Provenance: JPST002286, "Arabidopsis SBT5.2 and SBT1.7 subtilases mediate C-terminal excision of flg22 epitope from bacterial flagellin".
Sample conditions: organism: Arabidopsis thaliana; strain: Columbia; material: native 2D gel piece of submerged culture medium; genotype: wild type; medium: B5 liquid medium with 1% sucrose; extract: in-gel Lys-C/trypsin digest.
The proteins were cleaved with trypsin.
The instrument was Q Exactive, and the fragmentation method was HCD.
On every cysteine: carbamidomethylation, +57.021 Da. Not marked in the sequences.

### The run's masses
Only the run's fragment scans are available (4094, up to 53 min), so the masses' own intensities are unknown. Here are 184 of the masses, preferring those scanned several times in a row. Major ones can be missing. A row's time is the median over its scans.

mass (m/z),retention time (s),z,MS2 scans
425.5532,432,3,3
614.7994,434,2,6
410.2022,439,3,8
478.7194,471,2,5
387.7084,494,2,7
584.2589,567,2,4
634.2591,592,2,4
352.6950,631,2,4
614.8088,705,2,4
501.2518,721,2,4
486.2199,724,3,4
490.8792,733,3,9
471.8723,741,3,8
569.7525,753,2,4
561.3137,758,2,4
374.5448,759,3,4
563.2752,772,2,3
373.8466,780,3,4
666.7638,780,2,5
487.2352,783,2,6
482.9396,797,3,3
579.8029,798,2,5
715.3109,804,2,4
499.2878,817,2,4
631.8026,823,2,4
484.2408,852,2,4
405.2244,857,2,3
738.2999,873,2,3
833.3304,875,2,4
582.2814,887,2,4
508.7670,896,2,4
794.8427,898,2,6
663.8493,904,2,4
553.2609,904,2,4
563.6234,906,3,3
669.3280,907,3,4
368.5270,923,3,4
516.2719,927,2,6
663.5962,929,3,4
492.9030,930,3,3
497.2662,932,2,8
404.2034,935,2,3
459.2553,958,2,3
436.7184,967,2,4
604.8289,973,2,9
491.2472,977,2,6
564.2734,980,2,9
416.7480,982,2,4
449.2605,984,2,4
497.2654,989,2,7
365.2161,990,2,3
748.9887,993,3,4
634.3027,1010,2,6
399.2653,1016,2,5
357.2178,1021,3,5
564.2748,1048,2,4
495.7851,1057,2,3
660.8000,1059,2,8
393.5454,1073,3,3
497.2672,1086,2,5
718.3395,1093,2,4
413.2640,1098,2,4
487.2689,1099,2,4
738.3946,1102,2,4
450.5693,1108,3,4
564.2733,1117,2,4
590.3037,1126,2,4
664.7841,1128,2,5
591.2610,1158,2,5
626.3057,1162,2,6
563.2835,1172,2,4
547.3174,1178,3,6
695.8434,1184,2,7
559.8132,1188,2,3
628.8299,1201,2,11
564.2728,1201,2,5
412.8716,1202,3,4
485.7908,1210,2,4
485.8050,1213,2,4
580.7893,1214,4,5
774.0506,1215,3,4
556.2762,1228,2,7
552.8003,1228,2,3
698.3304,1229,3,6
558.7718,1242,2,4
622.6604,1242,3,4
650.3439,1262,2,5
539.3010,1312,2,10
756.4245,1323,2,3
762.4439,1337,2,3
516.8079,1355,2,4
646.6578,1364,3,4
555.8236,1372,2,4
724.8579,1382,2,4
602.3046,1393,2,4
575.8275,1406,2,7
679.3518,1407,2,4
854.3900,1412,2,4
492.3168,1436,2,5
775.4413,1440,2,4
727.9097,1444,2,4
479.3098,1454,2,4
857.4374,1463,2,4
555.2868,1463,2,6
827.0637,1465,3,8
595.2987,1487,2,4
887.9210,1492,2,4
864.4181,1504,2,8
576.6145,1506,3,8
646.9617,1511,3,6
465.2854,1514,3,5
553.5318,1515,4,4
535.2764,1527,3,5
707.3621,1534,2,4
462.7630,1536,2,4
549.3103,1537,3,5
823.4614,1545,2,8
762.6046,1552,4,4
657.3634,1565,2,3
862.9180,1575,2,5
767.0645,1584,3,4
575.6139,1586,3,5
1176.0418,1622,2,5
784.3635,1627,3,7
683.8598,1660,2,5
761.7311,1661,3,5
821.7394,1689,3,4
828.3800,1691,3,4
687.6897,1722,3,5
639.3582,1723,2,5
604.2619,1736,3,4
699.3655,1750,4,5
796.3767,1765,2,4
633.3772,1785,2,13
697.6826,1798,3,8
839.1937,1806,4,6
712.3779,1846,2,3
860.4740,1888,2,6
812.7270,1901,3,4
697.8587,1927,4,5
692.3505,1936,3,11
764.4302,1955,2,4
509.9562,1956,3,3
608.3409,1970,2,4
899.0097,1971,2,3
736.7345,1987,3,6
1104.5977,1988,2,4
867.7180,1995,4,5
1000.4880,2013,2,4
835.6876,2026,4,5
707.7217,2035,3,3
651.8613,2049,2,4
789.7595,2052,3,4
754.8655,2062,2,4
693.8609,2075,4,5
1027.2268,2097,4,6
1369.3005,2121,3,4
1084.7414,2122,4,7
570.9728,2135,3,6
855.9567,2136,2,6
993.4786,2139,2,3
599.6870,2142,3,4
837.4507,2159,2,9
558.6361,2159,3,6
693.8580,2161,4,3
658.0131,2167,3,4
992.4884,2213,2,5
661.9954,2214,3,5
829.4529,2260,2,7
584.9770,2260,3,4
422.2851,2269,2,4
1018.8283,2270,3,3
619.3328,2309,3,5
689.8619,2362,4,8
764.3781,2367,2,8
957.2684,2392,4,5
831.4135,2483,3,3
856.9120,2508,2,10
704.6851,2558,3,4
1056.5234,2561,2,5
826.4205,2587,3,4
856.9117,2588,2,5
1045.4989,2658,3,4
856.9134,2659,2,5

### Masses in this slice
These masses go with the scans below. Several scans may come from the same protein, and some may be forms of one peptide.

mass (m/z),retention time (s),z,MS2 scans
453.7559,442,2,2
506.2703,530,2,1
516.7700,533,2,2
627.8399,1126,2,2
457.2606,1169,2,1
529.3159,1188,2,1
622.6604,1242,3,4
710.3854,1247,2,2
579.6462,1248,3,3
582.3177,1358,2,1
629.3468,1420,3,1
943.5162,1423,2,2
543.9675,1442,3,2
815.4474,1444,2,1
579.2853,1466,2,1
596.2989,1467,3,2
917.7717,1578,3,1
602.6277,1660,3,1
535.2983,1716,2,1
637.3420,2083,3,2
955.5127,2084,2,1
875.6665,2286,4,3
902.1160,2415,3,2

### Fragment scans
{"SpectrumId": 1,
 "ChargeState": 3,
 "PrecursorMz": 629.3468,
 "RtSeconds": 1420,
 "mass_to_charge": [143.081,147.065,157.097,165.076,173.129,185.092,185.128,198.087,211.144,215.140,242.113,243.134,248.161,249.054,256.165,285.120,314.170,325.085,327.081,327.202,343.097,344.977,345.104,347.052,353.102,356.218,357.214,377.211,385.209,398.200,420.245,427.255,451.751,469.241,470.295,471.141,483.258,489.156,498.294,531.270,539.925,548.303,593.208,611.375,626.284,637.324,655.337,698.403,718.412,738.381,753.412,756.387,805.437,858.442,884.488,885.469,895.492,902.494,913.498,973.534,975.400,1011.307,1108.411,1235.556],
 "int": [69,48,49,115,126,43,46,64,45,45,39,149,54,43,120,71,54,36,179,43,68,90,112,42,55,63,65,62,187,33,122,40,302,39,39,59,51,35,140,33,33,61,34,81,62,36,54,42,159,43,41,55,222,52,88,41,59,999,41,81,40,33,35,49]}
Identified fragments: 248.16 [y2 +TK], 420.25 [y4 +TA], 548.30 [y5 +Q], 718.41 [y7 +GI], 805.44 [y8 +S], 902.49 [y9 +P], 451.75 [y9^2], 973.53 [y10 +A], 143.08 [b2 +AA], 256.17 [b3 +I], 385.21 [b4 +E], 498.29 [b5 +I], 611.38 [b6 +L], 698.40 [b7 +S], 913.50 [b9 +NT], 531.27 [y5-17], 884.49 [y9-18], 885.47 [y9-17], 895.49 [b9-18], 357.21 [a4], 470.30 [a5], 157.10 [internal-PS-28], 185.09 [internal-PS], 185.13 [internal-AI], 215.14 [internal-IE-28], 242.11 [internal-PSG], 243.13 [internal-IE], 314.17 [internal-AIE], 356.22 [internal-IEI], 427.26 [internal-AIEI], 483.26 [internal-PSGIQ]
Candidate sequences:
1. AAIEILSNTAPSGIQTATK, 0.99
From: hypothetical protein (AT9943_LOCUS19102, A0A7G2FEH7, Arabidopsis thaliana)

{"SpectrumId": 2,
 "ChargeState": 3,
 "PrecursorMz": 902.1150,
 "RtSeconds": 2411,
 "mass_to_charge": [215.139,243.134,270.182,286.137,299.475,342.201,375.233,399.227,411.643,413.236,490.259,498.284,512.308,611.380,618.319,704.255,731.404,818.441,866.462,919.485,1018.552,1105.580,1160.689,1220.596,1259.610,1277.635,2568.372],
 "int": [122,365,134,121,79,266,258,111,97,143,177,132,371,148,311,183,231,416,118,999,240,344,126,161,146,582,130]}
Identified fragments: 375.23 [y3 +SIR], 490.26 [y4 +D], 618.32 [y5 +Q], 731.40 [y6 +L], 818.44 [y7 +S], 919.49 [y8 +T], 1018.55 [y9 +V], 1105.58 [y10 +S], 1220.60 [y11 +D], 1277.64 [y12 +G], 243.13 [b2 +LE], 342.20 [b3 +V], 512.31 [b5 +VA], 611.38 [b6 +V], 1259.61 [y12-18], 215.14 [a2], 270.18 [internal-VVA], 286.14 [internal-VAD]
Candidate sequences:
1. LEVVAVADCVEEIGDSVTSLQDSIR, 0.99
From: Pectinesterase inhibitor 10 (PMEI10, Q9SI74, Arabidopsis thaliana)

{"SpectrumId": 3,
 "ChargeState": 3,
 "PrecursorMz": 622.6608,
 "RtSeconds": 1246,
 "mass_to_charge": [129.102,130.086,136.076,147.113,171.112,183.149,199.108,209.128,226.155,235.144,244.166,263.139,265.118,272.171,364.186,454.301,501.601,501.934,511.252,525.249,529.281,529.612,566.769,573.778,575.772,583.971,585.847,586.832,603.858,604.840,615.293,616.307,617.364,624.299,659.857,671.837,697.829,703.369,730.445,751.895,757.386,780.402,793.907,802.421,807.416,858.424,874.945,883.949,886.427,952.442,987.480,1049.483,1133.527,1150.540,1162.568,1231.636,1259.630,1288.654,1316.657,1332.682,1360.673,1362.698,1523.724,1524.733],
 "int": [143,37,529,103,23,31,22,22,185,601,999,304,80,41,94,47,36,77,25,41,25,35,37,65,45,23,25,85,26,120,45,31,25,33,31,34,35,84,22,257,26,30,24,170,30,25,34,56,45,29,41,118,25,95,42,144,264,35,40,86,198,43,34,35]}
Identified fragments: 147.11 [y1 +K], 244.17 [y2 +P], 454.30 [y4 +PI], 617.36 [y5 +Y], 659.86 [y11^2], 703.37 [y12^2 +S], 751.90 [y13^2 +P], 501.60 [y13^3], 802.42 [y14^2 +T], 883.95 [y15^2 +Y], 263.14 [b2 +VY], 364.19 [b3 +T], 129.10 [y1-18], 130.09 [y1-17], 226.16 [y2-18], 793.91 [y14-17^2], 874.95 [y15-18^2], 616.31 [b11-18^2], 697.83 [b12-18^2], 235.14 [a2], 171.11 [internal-TP-28], 199.11 [internal-TP], 265.12 [internal-YT], 136.08 [immonium Y]
Candidate sequences:
1. VYTPSTSLRDEYPIPK, 0.99
From: hypothetical protein (AXX17_At1g70610, A0A178WJJ9, Arabidopsis thaliana)

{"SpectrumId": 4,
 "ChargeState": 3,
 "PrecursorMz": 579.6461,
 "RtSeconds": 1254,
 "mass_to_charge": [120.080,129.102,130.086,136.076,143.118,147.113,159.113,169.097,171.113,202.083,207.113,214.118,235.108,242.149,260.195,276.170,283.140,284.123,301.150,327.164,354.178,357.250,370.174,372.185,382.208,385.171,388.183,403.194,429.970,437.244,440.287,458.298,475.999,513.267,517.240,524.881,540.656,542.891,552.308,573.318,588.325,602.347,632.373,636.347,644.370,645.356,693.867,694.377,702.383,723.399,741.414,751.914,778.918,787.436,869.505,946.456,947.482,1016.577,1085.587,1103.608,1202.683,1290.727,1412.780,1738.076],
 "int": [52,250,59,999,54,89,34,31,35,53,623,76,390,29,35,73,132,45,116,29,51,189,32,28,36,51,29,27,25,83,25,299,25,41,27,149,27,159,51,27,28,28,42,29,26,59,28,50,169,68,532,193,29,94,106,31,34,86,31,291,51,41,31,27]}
Identified fragments: 147.11 [y1 +K], 260.20 [y2 +L], 357.25 [y3 +P], 458.30 [y4 +T], 573.32 [y5 +D], 644.37 [y6 +A], 741.41 [y7 +P], 869.51 [y8 +K], 1016.58 [y9 +F], 1103.61 [y10 +S], 552.31 [y10^2], 1202.68 [y11 +V], 645.36 [y12^2 +S], 702.38 [y13^2 +N], 751.91 [y14^2 +V], 787.44 [y15^2 +A], 235.11 [b2 +YA], 129.10 [y1-18], 130.09 [y1-17], 440.29 [y4-18], 723.40 [y7-18], 1085.59 [y10-18], 636.35 [y12-18^2], 693.87 [y13-17^2], 778.92 [y15-17^2], 517.24 [b5-18], 207.11 [a2], 143.12 [internal-AV-28], 169.10 [internal-PA], 171.11 [internal-AV], 202.08 [internal-NS], 214.12 [internal-VN], 276.17 [internal-FK], 283.14 [internal-VNS-18], 284.12 [internal-PAD], 301.15 [internal-VNS], 372.19 [internal-AVNS], 385.17 [internal-PADT], 388.18 [internal-NSVS], 120.08 [immonium F], 136.08 [immonium Y]
Candidate sequences:
1. YAVNSVSFKPADTPLK, 0.99
From: hypothetical protein (AXX17_At1g70610, A0A178WJJ9, Arabidopsis thaliana)

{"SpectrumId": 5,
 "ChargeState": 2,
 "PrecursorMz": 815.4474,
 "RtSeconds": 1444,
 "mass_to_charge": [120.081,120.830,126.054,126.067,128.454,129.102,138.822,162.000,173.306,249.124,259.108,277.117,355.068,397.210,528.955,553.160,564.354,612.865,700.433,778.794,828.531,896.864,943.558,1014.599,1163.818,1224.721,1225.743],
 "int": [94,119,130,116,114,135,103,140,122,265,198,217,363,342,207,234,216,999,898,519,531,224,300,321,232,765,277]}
Identified fragments: 700.43 [y6], 828.53 [y7 +K], 943.56 [y8 +D], 1014.60 [y9 +A], 564.35 [y10^2 +L], 1224.72 [y11 +P], 612.87 [y11^2], 277.12 [b2 +EF], 259.11 [b2-18], 249.12 [a2], 397.21 [internal-PLAD], 120.08 [immonium F]
Candidate sequences:
1. EFEPLADKPTLTLR, 0.99
From: non-specific serine/threonine protein kinase (SIF2, A0A1P8AVQ6, Arabidopsis thaliana)

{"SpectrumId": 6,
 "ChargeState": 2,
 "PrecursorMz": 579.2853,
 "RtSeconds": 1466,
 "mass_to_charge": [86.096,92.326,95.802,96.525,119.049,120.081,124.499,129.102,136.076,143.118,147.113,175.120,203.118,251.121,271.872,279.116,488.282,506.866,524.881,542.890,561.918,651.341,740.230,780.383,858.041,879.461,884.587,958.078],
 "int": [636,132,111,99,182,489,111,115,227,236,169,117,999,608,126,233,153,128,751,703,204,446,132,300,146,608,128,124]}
Identified fragments: 175.12 [y1 +R], 488.28 [y4 +ALE], 651.34 [y5 +Y], 780.38 [y6 +E], 879.46 [y7 +V], 279.12 [b2 +FM], 251.12 [a2], 86.10 [immonium L/I], 120.08 [immonium F], 136.08 [immonium Y]
Candidate sequences:
1. FMVEYALER, 0.99
From: Serine carboxypeptidase-like 50 (SCPL50, Q9M9Q6, Arabidopsis thaliana)

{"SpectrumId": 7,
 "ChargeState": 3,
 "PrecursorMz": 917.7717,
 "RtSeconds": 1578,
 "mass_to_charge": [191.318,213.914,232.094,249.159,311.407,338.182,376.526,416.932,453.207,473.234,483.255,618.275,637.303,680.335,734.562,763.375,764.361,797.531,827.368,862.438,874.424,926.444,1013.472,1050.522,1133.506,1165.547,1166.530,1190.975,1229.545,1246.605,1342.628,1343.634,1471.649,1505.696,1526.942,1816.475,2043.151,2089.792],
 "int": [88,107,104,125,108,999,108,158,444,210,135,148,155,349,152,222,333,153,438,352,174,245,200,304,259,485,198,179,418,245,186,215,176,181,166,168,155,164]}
Identified fragments: 338.18 [y2 +YR], 453.21 [y3 +D], 680.34 [y5 +QV], 827.37 [y6 +M(ox)], 926.44 [y7 +V], 1013.47 [y8 +S], 1229.55 [y10 +DT], 1342.63 [y11 +L], 1505.70 [y12 +Y], 232.09 [b3 +SGS], 473.23 [b5 +IQ], 764.36 [b7 +YQ], 1133.51 [b12], 1246.61 [b13 +I], 763.38 [y6-64], 862.44 [y7-64], 1050.52 [y9-64], 1165.55 [y10-64], 483.26 [internal-PTGGGI], 1343.63 [y11 M+1]
Candidate sequences:
1. SGSIQYQPTGGGIYLDTSVM(ox)QVDYR, 0.99
From: hypothetical protein (AXX17_At1g70610, A0A178WJJ9, Arabidopsis thaliana)

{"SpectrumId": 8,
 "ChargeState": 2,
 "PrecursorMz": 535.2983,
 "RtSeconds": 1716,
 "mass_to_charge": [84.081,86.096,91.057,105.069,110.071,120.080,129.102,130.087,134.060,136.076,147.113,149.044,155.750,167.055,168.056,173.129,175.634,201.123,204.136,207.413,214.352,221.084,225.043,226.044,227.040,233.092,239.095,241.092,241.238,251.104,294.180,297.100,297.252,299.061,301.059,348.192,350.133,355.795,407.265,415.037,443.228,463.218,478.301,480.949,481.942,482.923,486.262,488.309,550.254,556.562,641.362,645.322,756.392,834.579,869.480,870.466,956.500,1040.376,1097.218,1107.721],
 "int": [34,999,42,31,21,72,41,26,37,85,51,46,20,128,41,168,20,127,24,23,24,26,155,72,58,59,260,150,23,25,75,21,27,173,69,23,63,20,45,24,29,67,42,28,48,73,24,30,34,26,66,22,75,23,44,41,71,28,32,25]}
Identified fragments: 147.11 [y1 +K], 294.18 [y2 +F], 407.27 [y3 +L], 478.30 [y4 +A], 641.36 [y5 +Y], 756.39 [y6 +D], 869.48 [y7 +L], 956.50 [y8 +S], 201.12 [b2 +IS], 129.10 [y1-18], 130.09 [y1-17], 645.32 [b6-18], 173.13 [a2], 348.19 [internal-YAL], 350.13 [internal-DYA], 463.22 [internal-LDYA], 84.08 [immonium K-17], 86.10 [immonium L/I], 120.08 [immonium F], 136.08 [immonium Y]
Candidate sequences:
1. ISLDYALFK, 0.99
From: glucan endo-1,3-beta-D-glucosidase (Q9FLP4, Arabidopsis thaliana)

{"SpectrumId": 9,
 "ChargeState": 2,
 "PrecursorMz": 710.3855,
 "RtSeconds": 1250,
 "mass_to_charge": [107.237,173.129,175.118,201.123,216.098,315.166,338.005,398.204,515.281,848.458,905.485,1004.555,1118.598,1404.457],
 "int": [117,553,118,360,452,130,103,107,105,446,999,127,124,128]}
Identified fragments: 175.12 [y1 +R], 848.46 [y7], 905.49 [y8 +G], 1004.56 [y9 +V], 1118.60 [y10 +N], 201.12 [b2 +TV], 515.28 [b5 +TNV], 398.20 [b4-18], 173.13 [a2], 216.10 [internal-TN], 315.17 [internal-VTN]
Candidate sequences:
1. TVTNVGPLNSVYR, 0.99
From: Subtilisin-like protease SBT3.6 (SBT3.6, Q8L7I2, Arabidopsis thaliana)

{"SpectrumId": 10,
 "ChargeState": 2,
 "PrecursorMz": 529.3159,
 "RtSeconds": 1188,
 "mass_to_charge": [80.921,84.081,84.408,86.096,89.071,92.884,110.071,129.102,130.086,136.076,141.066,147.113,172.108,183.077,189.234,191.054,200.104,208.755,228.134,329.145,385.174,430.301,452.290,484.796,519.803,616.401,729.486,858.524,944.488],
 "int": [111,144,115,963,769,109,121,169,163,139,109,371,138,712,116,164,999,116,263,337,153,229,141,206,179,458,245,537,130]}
Identified fragments: 147.11 [y1 +K], 430.30 [y4 +ALV], 616.40 [y6 +SV], 729.49 [y7 +I], 858.52 [y8 +E], 200.10 [b2 +AQ], 329.15 [b3 +E], 129.10 [y1-18], 130.09 [y1-17], 484.80 [y9-18^2], 183.08 [b2-17], 172.11 [a2], 84.08 [immonium K-17], 86.10 [immonium L/I]
Candidate sequences:
1. AQEISVALVK, 0.70
2. AQELSVALVK, 0.30
These differ only by I and L, which have the same mass.
From: Serine carboxypeptidase-like 50 (SCPL50, Q9M9Q6, Arabidopsis thaliana)

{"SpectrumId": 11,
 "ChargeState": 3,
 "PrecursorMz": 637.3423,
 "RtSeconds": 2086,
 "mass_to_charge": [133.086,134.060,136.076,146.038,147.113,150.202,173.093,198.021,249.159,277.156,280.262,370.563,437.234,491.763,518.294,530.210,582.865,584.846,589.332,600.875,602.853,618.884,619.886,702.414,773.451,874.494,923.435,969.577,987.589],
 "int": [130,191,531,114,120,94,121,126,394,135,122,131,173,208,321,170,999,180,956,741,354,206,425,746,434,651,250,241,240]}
Identified fragments: 147.11 [y1 +K], 518.29 [y5], 589.33 [y6 +A], 702.41 [y7 +L], 773.45 [y8 +A], 874.49 [y9 +T], 987.59 [y10 +L], 277.16 [b2 +LY], 923.44 [b8], 969.58 [y10-18], 249.16 [a2], 173.09 [internal-TA], 136.08 [immonium Y]
Candidate sequences:
1. LYDTETTVLTALANSGIK, 0.90
From: glucan endo-1,3-beta-D-glucosidase (Q9FLP4, Arabidopsis thaliana)

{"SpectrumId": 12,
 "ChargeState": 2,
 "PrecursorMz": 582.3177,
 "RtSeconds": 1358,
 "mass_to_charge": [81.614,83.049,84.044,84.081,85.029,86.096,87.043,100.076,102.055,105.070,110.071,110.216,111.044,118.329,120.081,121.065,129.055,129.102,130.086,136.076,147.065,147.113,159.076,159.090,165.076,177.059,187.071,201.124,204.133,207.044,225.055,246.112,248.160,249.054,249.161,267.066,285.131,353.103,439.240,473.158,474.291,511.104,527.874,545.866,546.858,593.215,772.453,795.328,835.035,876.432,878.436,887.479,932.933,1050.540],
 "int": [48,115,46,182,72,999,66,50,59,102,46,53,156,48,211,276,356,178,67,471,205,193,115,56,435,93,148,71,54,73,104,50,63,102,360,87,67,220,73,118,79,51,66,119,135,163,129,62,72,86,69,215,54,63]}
Identified fragments: 147.11 [y1 +K], 474.29 [y4 +DVL], 772.45 [y7 +ANI], 887.48 [y8 +D], 1050.54 [y9 +Y], 129.10 [y1-18], 130.09 [y1-17], 249.16 [a2], 84.08 [immonium K-17], 86.10 [immonium L/I], 136.08 [immonium Y]
Candidate sequences:
1. IYDANIDVLK, 0.90
From: Glucan endo-1,3-beta-glucosidase 12 (At4g29360, Q8VYE5, Arabidopsis thaliana)

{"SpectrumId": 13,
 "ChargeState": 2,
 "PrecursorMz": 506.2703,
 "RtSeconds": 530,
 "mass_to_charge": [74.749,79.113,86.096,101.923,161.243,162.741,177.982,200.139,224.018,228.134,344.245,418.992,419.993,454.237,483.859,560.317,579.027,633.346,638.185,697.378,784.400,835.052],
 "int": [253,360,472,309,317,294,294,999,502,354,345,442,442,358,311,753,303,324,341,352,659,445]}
Identified fragments: 560.32 [y6], 697.38 [y7 +H], 784.40 [y8 +S], 228.13 [b2 +NI], 200.14 [a2], 86.10 [immonium L/I]
Candidate sequences:
1. NISHGGGLTR, 0.90
From: Pectinesterase inhibitor 10 (PMEI10, Q9SI74, Arabidopsis thaliana)

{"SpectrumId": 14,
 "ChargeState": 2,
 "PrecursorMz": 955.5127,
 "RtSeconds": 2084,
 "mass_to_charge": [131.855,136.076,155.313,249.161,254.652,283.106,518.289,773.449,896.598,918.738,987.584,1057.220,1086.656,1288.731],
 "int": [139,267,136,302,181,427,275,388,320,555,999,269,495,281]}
The same neutral mass as scan 11, at another charge and at about the same time. Shared peaks include that scan's y5, y8 and y10.
Identified fragments: 518.29 [y5], 773.45 [y8 +ALA], 987.58 [y10 +LT], 1086.66 [y11 +V], 1288.73 [y13 +TT], 249.16 [a2], 136.08 [immonium Y]
Candidate sequences:
1. LYDTETTVLTALANSGIK, 0.90
From: glucan endo-1,3-beta-D-glucosidase (Q9FLP4, Arabidopsis thaliana)

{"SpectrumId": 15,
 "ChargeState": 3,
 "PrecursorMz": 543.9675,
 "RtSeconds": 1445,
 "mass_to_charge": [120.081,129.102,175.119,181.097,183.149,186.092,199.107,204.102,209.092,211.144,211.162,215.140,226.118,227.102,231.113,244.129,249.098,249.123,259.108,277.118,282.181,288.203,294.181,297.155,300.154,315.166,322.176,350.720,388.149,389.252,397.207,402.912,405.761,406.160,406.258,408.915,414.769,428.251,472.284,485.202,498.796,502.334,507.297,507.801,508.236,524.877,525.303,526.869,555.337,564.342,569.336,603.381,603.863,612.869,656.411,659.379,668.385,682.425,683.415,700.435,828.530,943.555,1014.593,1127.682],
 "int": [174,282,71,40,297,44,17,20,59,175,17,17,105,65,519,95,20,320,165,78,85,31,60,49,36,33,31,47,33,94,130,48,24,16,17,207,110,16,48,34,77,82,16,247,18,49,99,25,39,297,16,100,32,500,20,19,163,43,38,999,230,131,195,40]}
The same neutral mass as scan 5, at another charge and at about the same time. Recurring here: that scan's b2, y6, y7, y8, y9, y10^2 and y11^2.
Identified fragments: 175.12 [y1 +R], 288.20 [y2 +L], 389.25 [y3 +T], 502.33 [y4 +L], 603.38 [y5 +T], 700.44 [y6 +P], 350.72 [y6^2], 828.53 [y7 +K], 414.77 [y7^2], 943.56 [y8 +D], 472.28 [y8^2], 1014.59 [y9 +A], 507.80 [y9^2], 1127.68 [y10 +L], 564.34 [y10^2], 612.87 [y11^2 +P], 408.92 [y11^3], 277.12 [b2 +EF], 406.16 [b3 +E], 682.43 [y6-18], 683.42 [y6-17], 405.76 [y7-18^2], 406.26 [y7-17^2], 498.80 [y9-18^2], 555.34 [y10-18^2], 603.86 [y11-18^2], 668.39 [y12-18^2], 259.11 [b2-18], 388.15 [b3-18], 485.20 [b4-18], 249.12 [a2], 181.10 [internal-PT-18], 183.15 [internal-PL-28], 199.11 [internal-PT], 209.09 [internal-EP-18], 211.14 [internal-PL], 215.14 [internal-TL], 227.10 [internal-EP], 244.13 [internal-DK], 282.18 [internal-PLA], 300.15 [internal-LAD], 315.17 [internal-ADK], 397.21 [internal-PLAD], 428.25 [internal-LADK], 525.30 [internal-PLADK], 120.08 [immonium F]
Candidate sequences:
1. EFEPLADKPTLTLR, 0.99
From: non-specific serine/threonine protein kinase (SIF2, A0A1P8AVQ6, Arabidopsis thaliana)

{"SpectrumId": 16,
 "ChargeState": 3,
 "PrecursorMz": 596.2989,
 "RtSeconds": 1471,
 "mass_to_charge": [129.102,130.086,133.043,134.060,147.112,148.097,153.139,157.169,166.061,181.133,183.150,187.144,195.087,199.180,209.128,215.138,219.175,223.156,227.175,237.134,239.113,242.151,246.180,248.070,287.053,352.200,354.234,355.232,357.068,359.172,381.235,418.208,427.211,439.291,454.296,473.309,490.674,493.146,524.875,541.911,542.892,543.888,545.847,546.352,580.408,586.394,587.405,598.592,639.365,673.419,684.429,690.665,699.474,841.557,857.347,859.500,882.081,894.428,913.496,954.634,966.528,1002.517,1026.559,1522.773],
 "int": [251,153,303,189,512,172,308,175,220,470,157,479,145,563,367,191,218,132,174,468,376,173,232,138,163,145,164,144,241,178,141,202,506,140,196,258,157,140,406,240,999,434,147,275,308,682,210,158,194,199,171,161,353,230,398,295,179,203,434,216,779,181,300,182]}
Identified fragments: 147.11 [y1 +K], 246.18 [y2 +V], 473.31 [y4 +QV], 586.39 [y5 +L], 699.47 [y6 +L], 859.50 [y7 +C], 857.35 [b8], 129.10 [y1-18], 130.09 [y1-17], 183.15 [a2], 133.04 [immonium C(cam)]
Candidate sequences:
1. IPEQCDGGACLLQVVK, 0.90
From: non-specific serine/threonine protein kinase (SIF2, A0A1P8AVQ6, Arabidopsis thaliana)

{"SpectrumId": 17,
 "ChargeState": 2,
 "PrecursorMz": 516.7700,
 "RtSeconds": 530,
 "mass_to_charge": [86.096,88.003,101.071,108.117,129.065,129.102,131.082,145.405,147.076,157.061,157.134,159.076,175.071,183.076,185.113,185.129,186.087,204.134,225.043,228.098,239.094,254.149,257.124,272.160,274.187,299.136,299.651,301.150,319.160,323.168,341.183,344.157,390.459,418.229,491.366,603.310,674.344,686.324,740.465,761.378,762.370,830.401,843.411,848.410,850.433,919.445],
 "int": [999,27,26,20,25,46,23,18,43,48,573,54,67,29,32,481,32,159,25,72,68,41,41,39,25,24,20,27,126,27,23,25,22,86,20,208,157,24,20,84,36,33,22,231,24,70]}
Identified fragments: 204.13 [y2 +GK], 319.16 [y3 +D], 418.23 [y4 +V], 603.31 [y6 +GQ], 674.34 [y7 +A], 761.38 [y8 +S], 848.41 [y9 +S], 919.45 [y10 +A], 185.13 [b2 +LA], 272.16 [b3 +S], 129.10 [y1-18], 301.15 [y3-18], 830.40 [y9-18], 254.15 [b3-18], 341.18 [b4-18], 157.13 [a2], 129.07 [internal-AG], 131.08 [internal-AS-28], 147.08 [internal-SS-28], 157.06 [internal-SS-18], 159.08 [internal-AS], 175.07 [internal-SS], 186.09 [internal-GQ], 257.12 [internal-AGQ], 344.16 [internal-SAGQ], 86.10 [immonium L/I], 101.07 [immonium Q]
Candidate sequences:
1. LASSAGQVDGK, 0.99
From: hypothetical protein (AXX17_At1g70610, A0A178WJJ9, Arabidopsis thaliana)

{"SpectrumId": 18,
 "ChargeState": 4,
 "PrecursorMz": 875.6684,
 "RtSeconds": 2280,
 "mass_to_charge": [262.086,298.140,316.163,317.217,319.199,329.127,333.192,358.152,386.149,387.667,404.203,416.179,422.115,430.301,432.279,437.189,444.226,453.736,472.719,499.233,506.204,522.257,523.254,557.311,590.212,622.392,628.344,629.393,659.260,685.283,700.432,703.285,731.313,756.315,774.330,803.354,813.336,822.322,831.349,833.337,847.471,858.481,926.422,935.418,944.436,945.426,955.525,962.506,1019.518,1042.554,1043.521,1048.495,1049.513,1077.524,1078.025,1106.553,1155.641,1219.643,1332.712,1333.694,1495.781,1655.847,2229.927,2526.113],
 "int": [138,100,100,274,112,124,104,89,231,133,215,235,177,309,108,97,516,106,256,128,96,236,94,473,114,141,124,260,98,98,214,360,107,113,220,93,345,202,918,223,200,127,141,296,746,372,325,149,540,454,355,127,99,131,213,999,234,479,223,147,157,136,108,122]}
Identified fragments: 317.22 [y3 +GIK], 430.30 [y4 +L], 629.39 [y6 +AQ], 700.43 [y7 +A], 847.47 [y8 +M(ox)], 962.51 [y9 +D], 1019.52 [y10 +G], 1106.55 [y11 +S], 1219.64 [y12 +L], 1332.71 [y13 +L], 1495.78 [y14 +Y], 1077.52 [y19^2], 262.09 [b2 +TC], 422.12 [b3 +C], 590.21 [b5 +PA], 703.29 [b6 +L], 774.33 [b7 +A], 831.35 [b8 +G], 944.44 [b9 +L], 1043.52 [b10 +V], 955.53 [y10-64], 1042.55 [y11-64], 1155.64 [y12-64], 685.28 [b6-18], 756.32 [b7-18], 813.34 [b8-18], 926.42 [b9-18], 803.35 [a8], 329.13 [internal-CPA], 386.15 [internal-PQC], 437.19 [internal-LCY], 499.23 [internal-PQCL], 659.26 [internal-PQCLC], 822.32 [internal-PQCLCY], 1078.03 [y19^2 M+1]
Candidate sequences:
1. TCCPALAGLVESSPQCLCYLLSGDM(ox)AAQLGIK, 0.99
From: Non-specific lipid transfer protein GPI-anchored 2 (LTPG2, Q9LZH5, Arabidopsis thaliana)

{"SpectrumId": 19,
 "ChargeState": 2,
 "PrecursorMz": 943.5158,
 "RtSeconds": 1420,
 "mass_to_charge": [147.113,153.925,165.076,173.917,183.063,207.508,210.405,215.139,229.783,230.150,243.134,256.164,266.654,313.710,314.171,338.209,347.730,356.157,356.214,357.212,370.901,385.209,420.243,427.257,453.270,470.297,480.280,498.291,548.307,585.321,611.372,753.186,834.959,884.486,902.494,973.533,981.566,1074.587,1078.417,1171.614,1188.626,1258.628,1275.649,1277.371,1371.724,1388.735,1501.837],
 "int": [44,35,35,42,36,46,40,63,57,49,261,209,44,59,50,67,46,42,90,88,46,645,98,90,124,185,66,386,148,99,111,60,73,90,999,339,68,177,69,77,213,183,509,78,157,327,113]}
Same neutral mass as scan 1, in a different charge state and at about the same time. The peaks in common include that scan's b3, b4, b5, b6, y4, y5, y9 and y10.
Identified fragments: 147.11 [y1 +K], 420.24 [y4 +TAT], 548.31 [y5 +Q], 902.49 [y9], 973.53 [y10 +A], 1074.59 [y11 +T], 1188.63 [y12 +N], 1275.65 [y13 +S], 1388.74 [y14 +L], 1501.84 [y15 +I], 256.16 [b3 +AAI], 385.21 [b4 +E], 498.29 [b5 +I], 611.37 [b6 +L], 230.15 [y2-18], 884.49 [y9-18], 1171.61 [y12-17], 1258.63 [y13-17], 1371.72 [y14-17], 480.28 [b5-18], 357.21 [a4], 470.30 [a5], 215.14 [internal-IE-28], 243.13 [internal-IE], 314.17 [internal-AIE], 427.26 [internal-AIEI]
Candidate sequences:
1. AAIEILSNTAPSGIQTATK, 0.99
From: hypothetical protein (AT9943_LOCUS19102, A0A7G2FEH7, Arabidopsis thaliana)

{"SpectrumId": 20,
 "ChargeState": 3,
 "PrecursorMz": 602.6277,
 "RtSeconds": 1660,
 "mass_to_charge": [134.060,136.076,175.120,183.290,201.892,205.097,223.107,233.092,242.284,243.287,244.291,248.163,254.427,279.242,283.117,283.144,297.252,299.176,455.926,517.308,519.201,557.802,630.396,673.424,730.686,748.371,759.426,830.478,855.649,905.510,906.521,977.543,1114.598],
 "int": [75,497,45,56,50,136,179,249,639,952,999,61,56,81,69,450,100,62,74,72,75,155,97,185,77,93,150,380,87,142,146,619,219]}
Identified fragments: 175.12 [y1 +R], 517.31 [y4 +QTL], 630.40 [y5 +L], 759.43 [y6 +E], 830.48 [y7 +A], 977.54 [y8 +F], 1114.60 [y9 +H], 557.80 [y9^2], 748.37 [y12^2 +SYM], 283.14 [a2], 519.20 [internal-SYMH], 136.08 [immonium Y]
Candidate sequences:
1. FYSYMHFAELQTLR, 0.99
From: non-specific serine/threonine protein kinase (SIF2, A0A1P8AVQ6, Arabidopsis thaliana)

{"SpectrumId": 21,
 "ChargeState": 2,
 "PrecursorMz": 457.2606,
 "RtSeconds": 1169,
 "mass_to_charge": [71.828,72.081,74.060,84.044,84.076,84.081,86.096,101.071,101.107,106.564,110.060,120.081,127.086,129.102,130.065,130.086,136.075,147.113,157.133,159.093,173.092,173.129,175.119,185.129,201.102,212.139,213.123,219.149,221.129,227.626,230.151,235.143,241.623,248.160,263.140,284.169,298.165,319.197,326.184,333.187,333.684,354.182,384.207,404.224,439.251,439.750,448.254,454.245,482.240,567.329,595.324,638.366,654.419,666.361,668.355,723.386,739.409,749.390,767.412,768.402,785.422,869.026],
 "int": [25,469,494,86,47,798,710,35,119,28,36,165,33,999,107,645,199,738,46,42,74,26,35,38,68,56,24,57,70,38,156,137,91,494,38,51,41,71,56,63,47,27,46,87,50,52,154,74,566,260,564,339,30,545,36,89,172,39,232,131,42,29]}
Identified fragments: none made
Candidate sequences: not identified

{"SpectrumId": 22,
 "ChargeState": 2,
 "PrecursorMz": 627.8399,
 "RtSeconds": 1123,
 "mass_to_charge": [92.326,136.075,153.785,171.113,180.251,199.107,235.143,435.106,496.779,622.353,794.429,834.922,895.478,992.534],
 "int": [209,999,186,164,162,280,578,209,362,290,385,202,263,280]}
Identified fragments: 622.35 [y6], 794.43 [y8 +TA], 895.48 [y9 +T], 992.53 [y10 +P], 496.78 [y10^2], 235.14 [a2], 171.11 [internal-PT-28], 199.11 [internal-PT], 136.08 [immonium Y]
Candidate sequences:
1. VYPTTAIYGAAK, 0.90
From: Acid beta-fructofuranosidase 4, vacuolar (BFRUCT4, Q39041, Arabidopsis thaliana)

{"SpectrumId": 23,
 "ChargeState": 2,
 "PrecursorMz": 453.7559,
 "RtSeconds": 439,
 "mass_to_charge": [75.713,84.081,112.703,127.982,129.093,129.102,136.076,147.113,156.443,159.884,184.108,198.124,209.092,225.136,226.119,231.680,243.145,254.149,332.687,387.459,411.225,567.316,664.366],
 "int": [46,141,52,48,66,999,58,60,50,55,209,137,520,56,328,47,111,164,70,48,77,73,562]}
Identified fragments: 147.11 [y1 +K], 411.23 [y3 +YT], 567.32 [y5 +GV], 664.37 [y6 +P], 332.69 [y6^2], 243.15 [b2 +NK], 129.10 [y1-18], 225.14 [b2-18], 226.12 [b2-17], 254.15 [internal-PGV], 84.08 [immonium K-17], 136.08 [immonium Y]
Candidate sequences:
1. NKPGVYTK, 0.75
From: Trypsin (P00761, Sus scrofa), a common contaminant, if the peptide is right

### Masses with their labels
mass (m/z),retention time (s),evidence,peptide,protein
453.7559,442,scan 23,NKPGVYTK (uncertain),"Trypsin (P00761) of Sus scrofa, a contaminant, if the peptide is right"
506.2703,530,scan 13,NISHGGGLTR,PMEI10
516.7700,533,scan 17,LASSAGQVDGK,hypothetical protein (A0A178WJJ9)
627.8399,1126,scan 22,VYPTTAIYGAAK,BFRUCT4
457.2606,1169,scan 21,unlabelled,-
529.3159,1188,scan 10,AQEISVALVK (I or L uncertain),SCPL50
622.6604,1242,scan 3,VYTPSTSLRDEYPIPK,hypothetical protein (A0A178WJJ9)
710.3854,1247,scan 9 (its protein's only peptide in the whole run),TVTNVGPLNSVYR,SBT3.6 (rests on one peptide)
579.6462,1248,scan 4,YAVNSVSFKPADTPLK,hypothetical protein (A0A178WJJ9)
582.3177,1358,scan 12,IYDANIDVLK,At4g29360
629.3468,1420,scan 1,AAIEILSNTAPSGIQTATK,hypothetical protein (A0A7G2FEH7)
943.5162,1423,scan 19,AAIEILSNTAPSGIQTATK,hypothetical protein (A0A7G2FEH7)
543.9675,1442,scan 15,EFEPLADKPTLTLR,SIF2
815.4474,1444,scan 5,EFEPLADKPTLTLR,SIF2
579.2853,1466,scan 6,FMVEYALER,SCPL50
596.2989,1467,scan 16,IPEQCDGGACLLQVVK,SIF2
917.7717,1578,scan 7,SGSIQYQPTGGGIYLDTSVM(ox)QVDYR,hypothetical protein (A0A178WJJ9)
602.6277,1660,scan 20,FYSYMHFAELQTLR,SIF2
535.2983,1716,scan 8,ISLDYALFK,"glucan endo-1,3-beta-D-glucosidase (Q9FLP4)"
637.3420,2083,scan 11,LYDTETTVLTALANSGIK,"glucan endo-1,3-beta-D-glucosidase (Q9FLP4)"
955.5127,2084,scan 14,LYDTETTVLTALANSGIK,"glucan endo-1,3-beta-D-glucosidase (Q9FLP4)"
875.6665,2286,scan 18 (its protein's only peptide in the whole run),TCCPALAGLVESSPQCLCYLLSGDM(ox)AAQLGIK,LTPG2 (rests on one peptide)
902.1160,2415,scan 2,LEVVAVADCVEEIGDSVTSLQDSIR,PMEI10

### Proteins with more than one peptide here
- Scans 2 and 13: 2 peptides of Pectinesterase inhibitor 10 (PMEI10, Q9SI74, Arabidopsis thaliana). These scans cover residues 200-234 of its 312 residues.
- Scans 3, 4, 7 and 17: 4 peptides of hypothetical protein (AXX17_At1g70610, A0A178WJJ9, Arabidopsis thaliana). These scans cover residues 352-362, 365-380, 393-417 and 510-525 of its 541 residues.
- Scans 5, 15, 16 and 20: 3 peptides of non-specific serine/threonine protein kinase (SIF2, A0A1P8AVQ6, Arabidopsis thaliana). These scans cover residues 67-80, 266-279 and 313-328 of its 885 residues.
- Scans 6 and 10: 2 peptides of Serine carboxypeptidase-like 50 (SCPL50, Q9M9Q6, Arabidopsis thaliana). These scans cover residues 234-243 and 326-334 of its 444 residues.
- Scans 8, 11 and 14: 2 peptides of glucan endo-1,3-beta-D-glucosidase (Q9FLP4, Arabidopsis thaliana). These scans cover residues 58-75 and 214-222 of its 471 residues.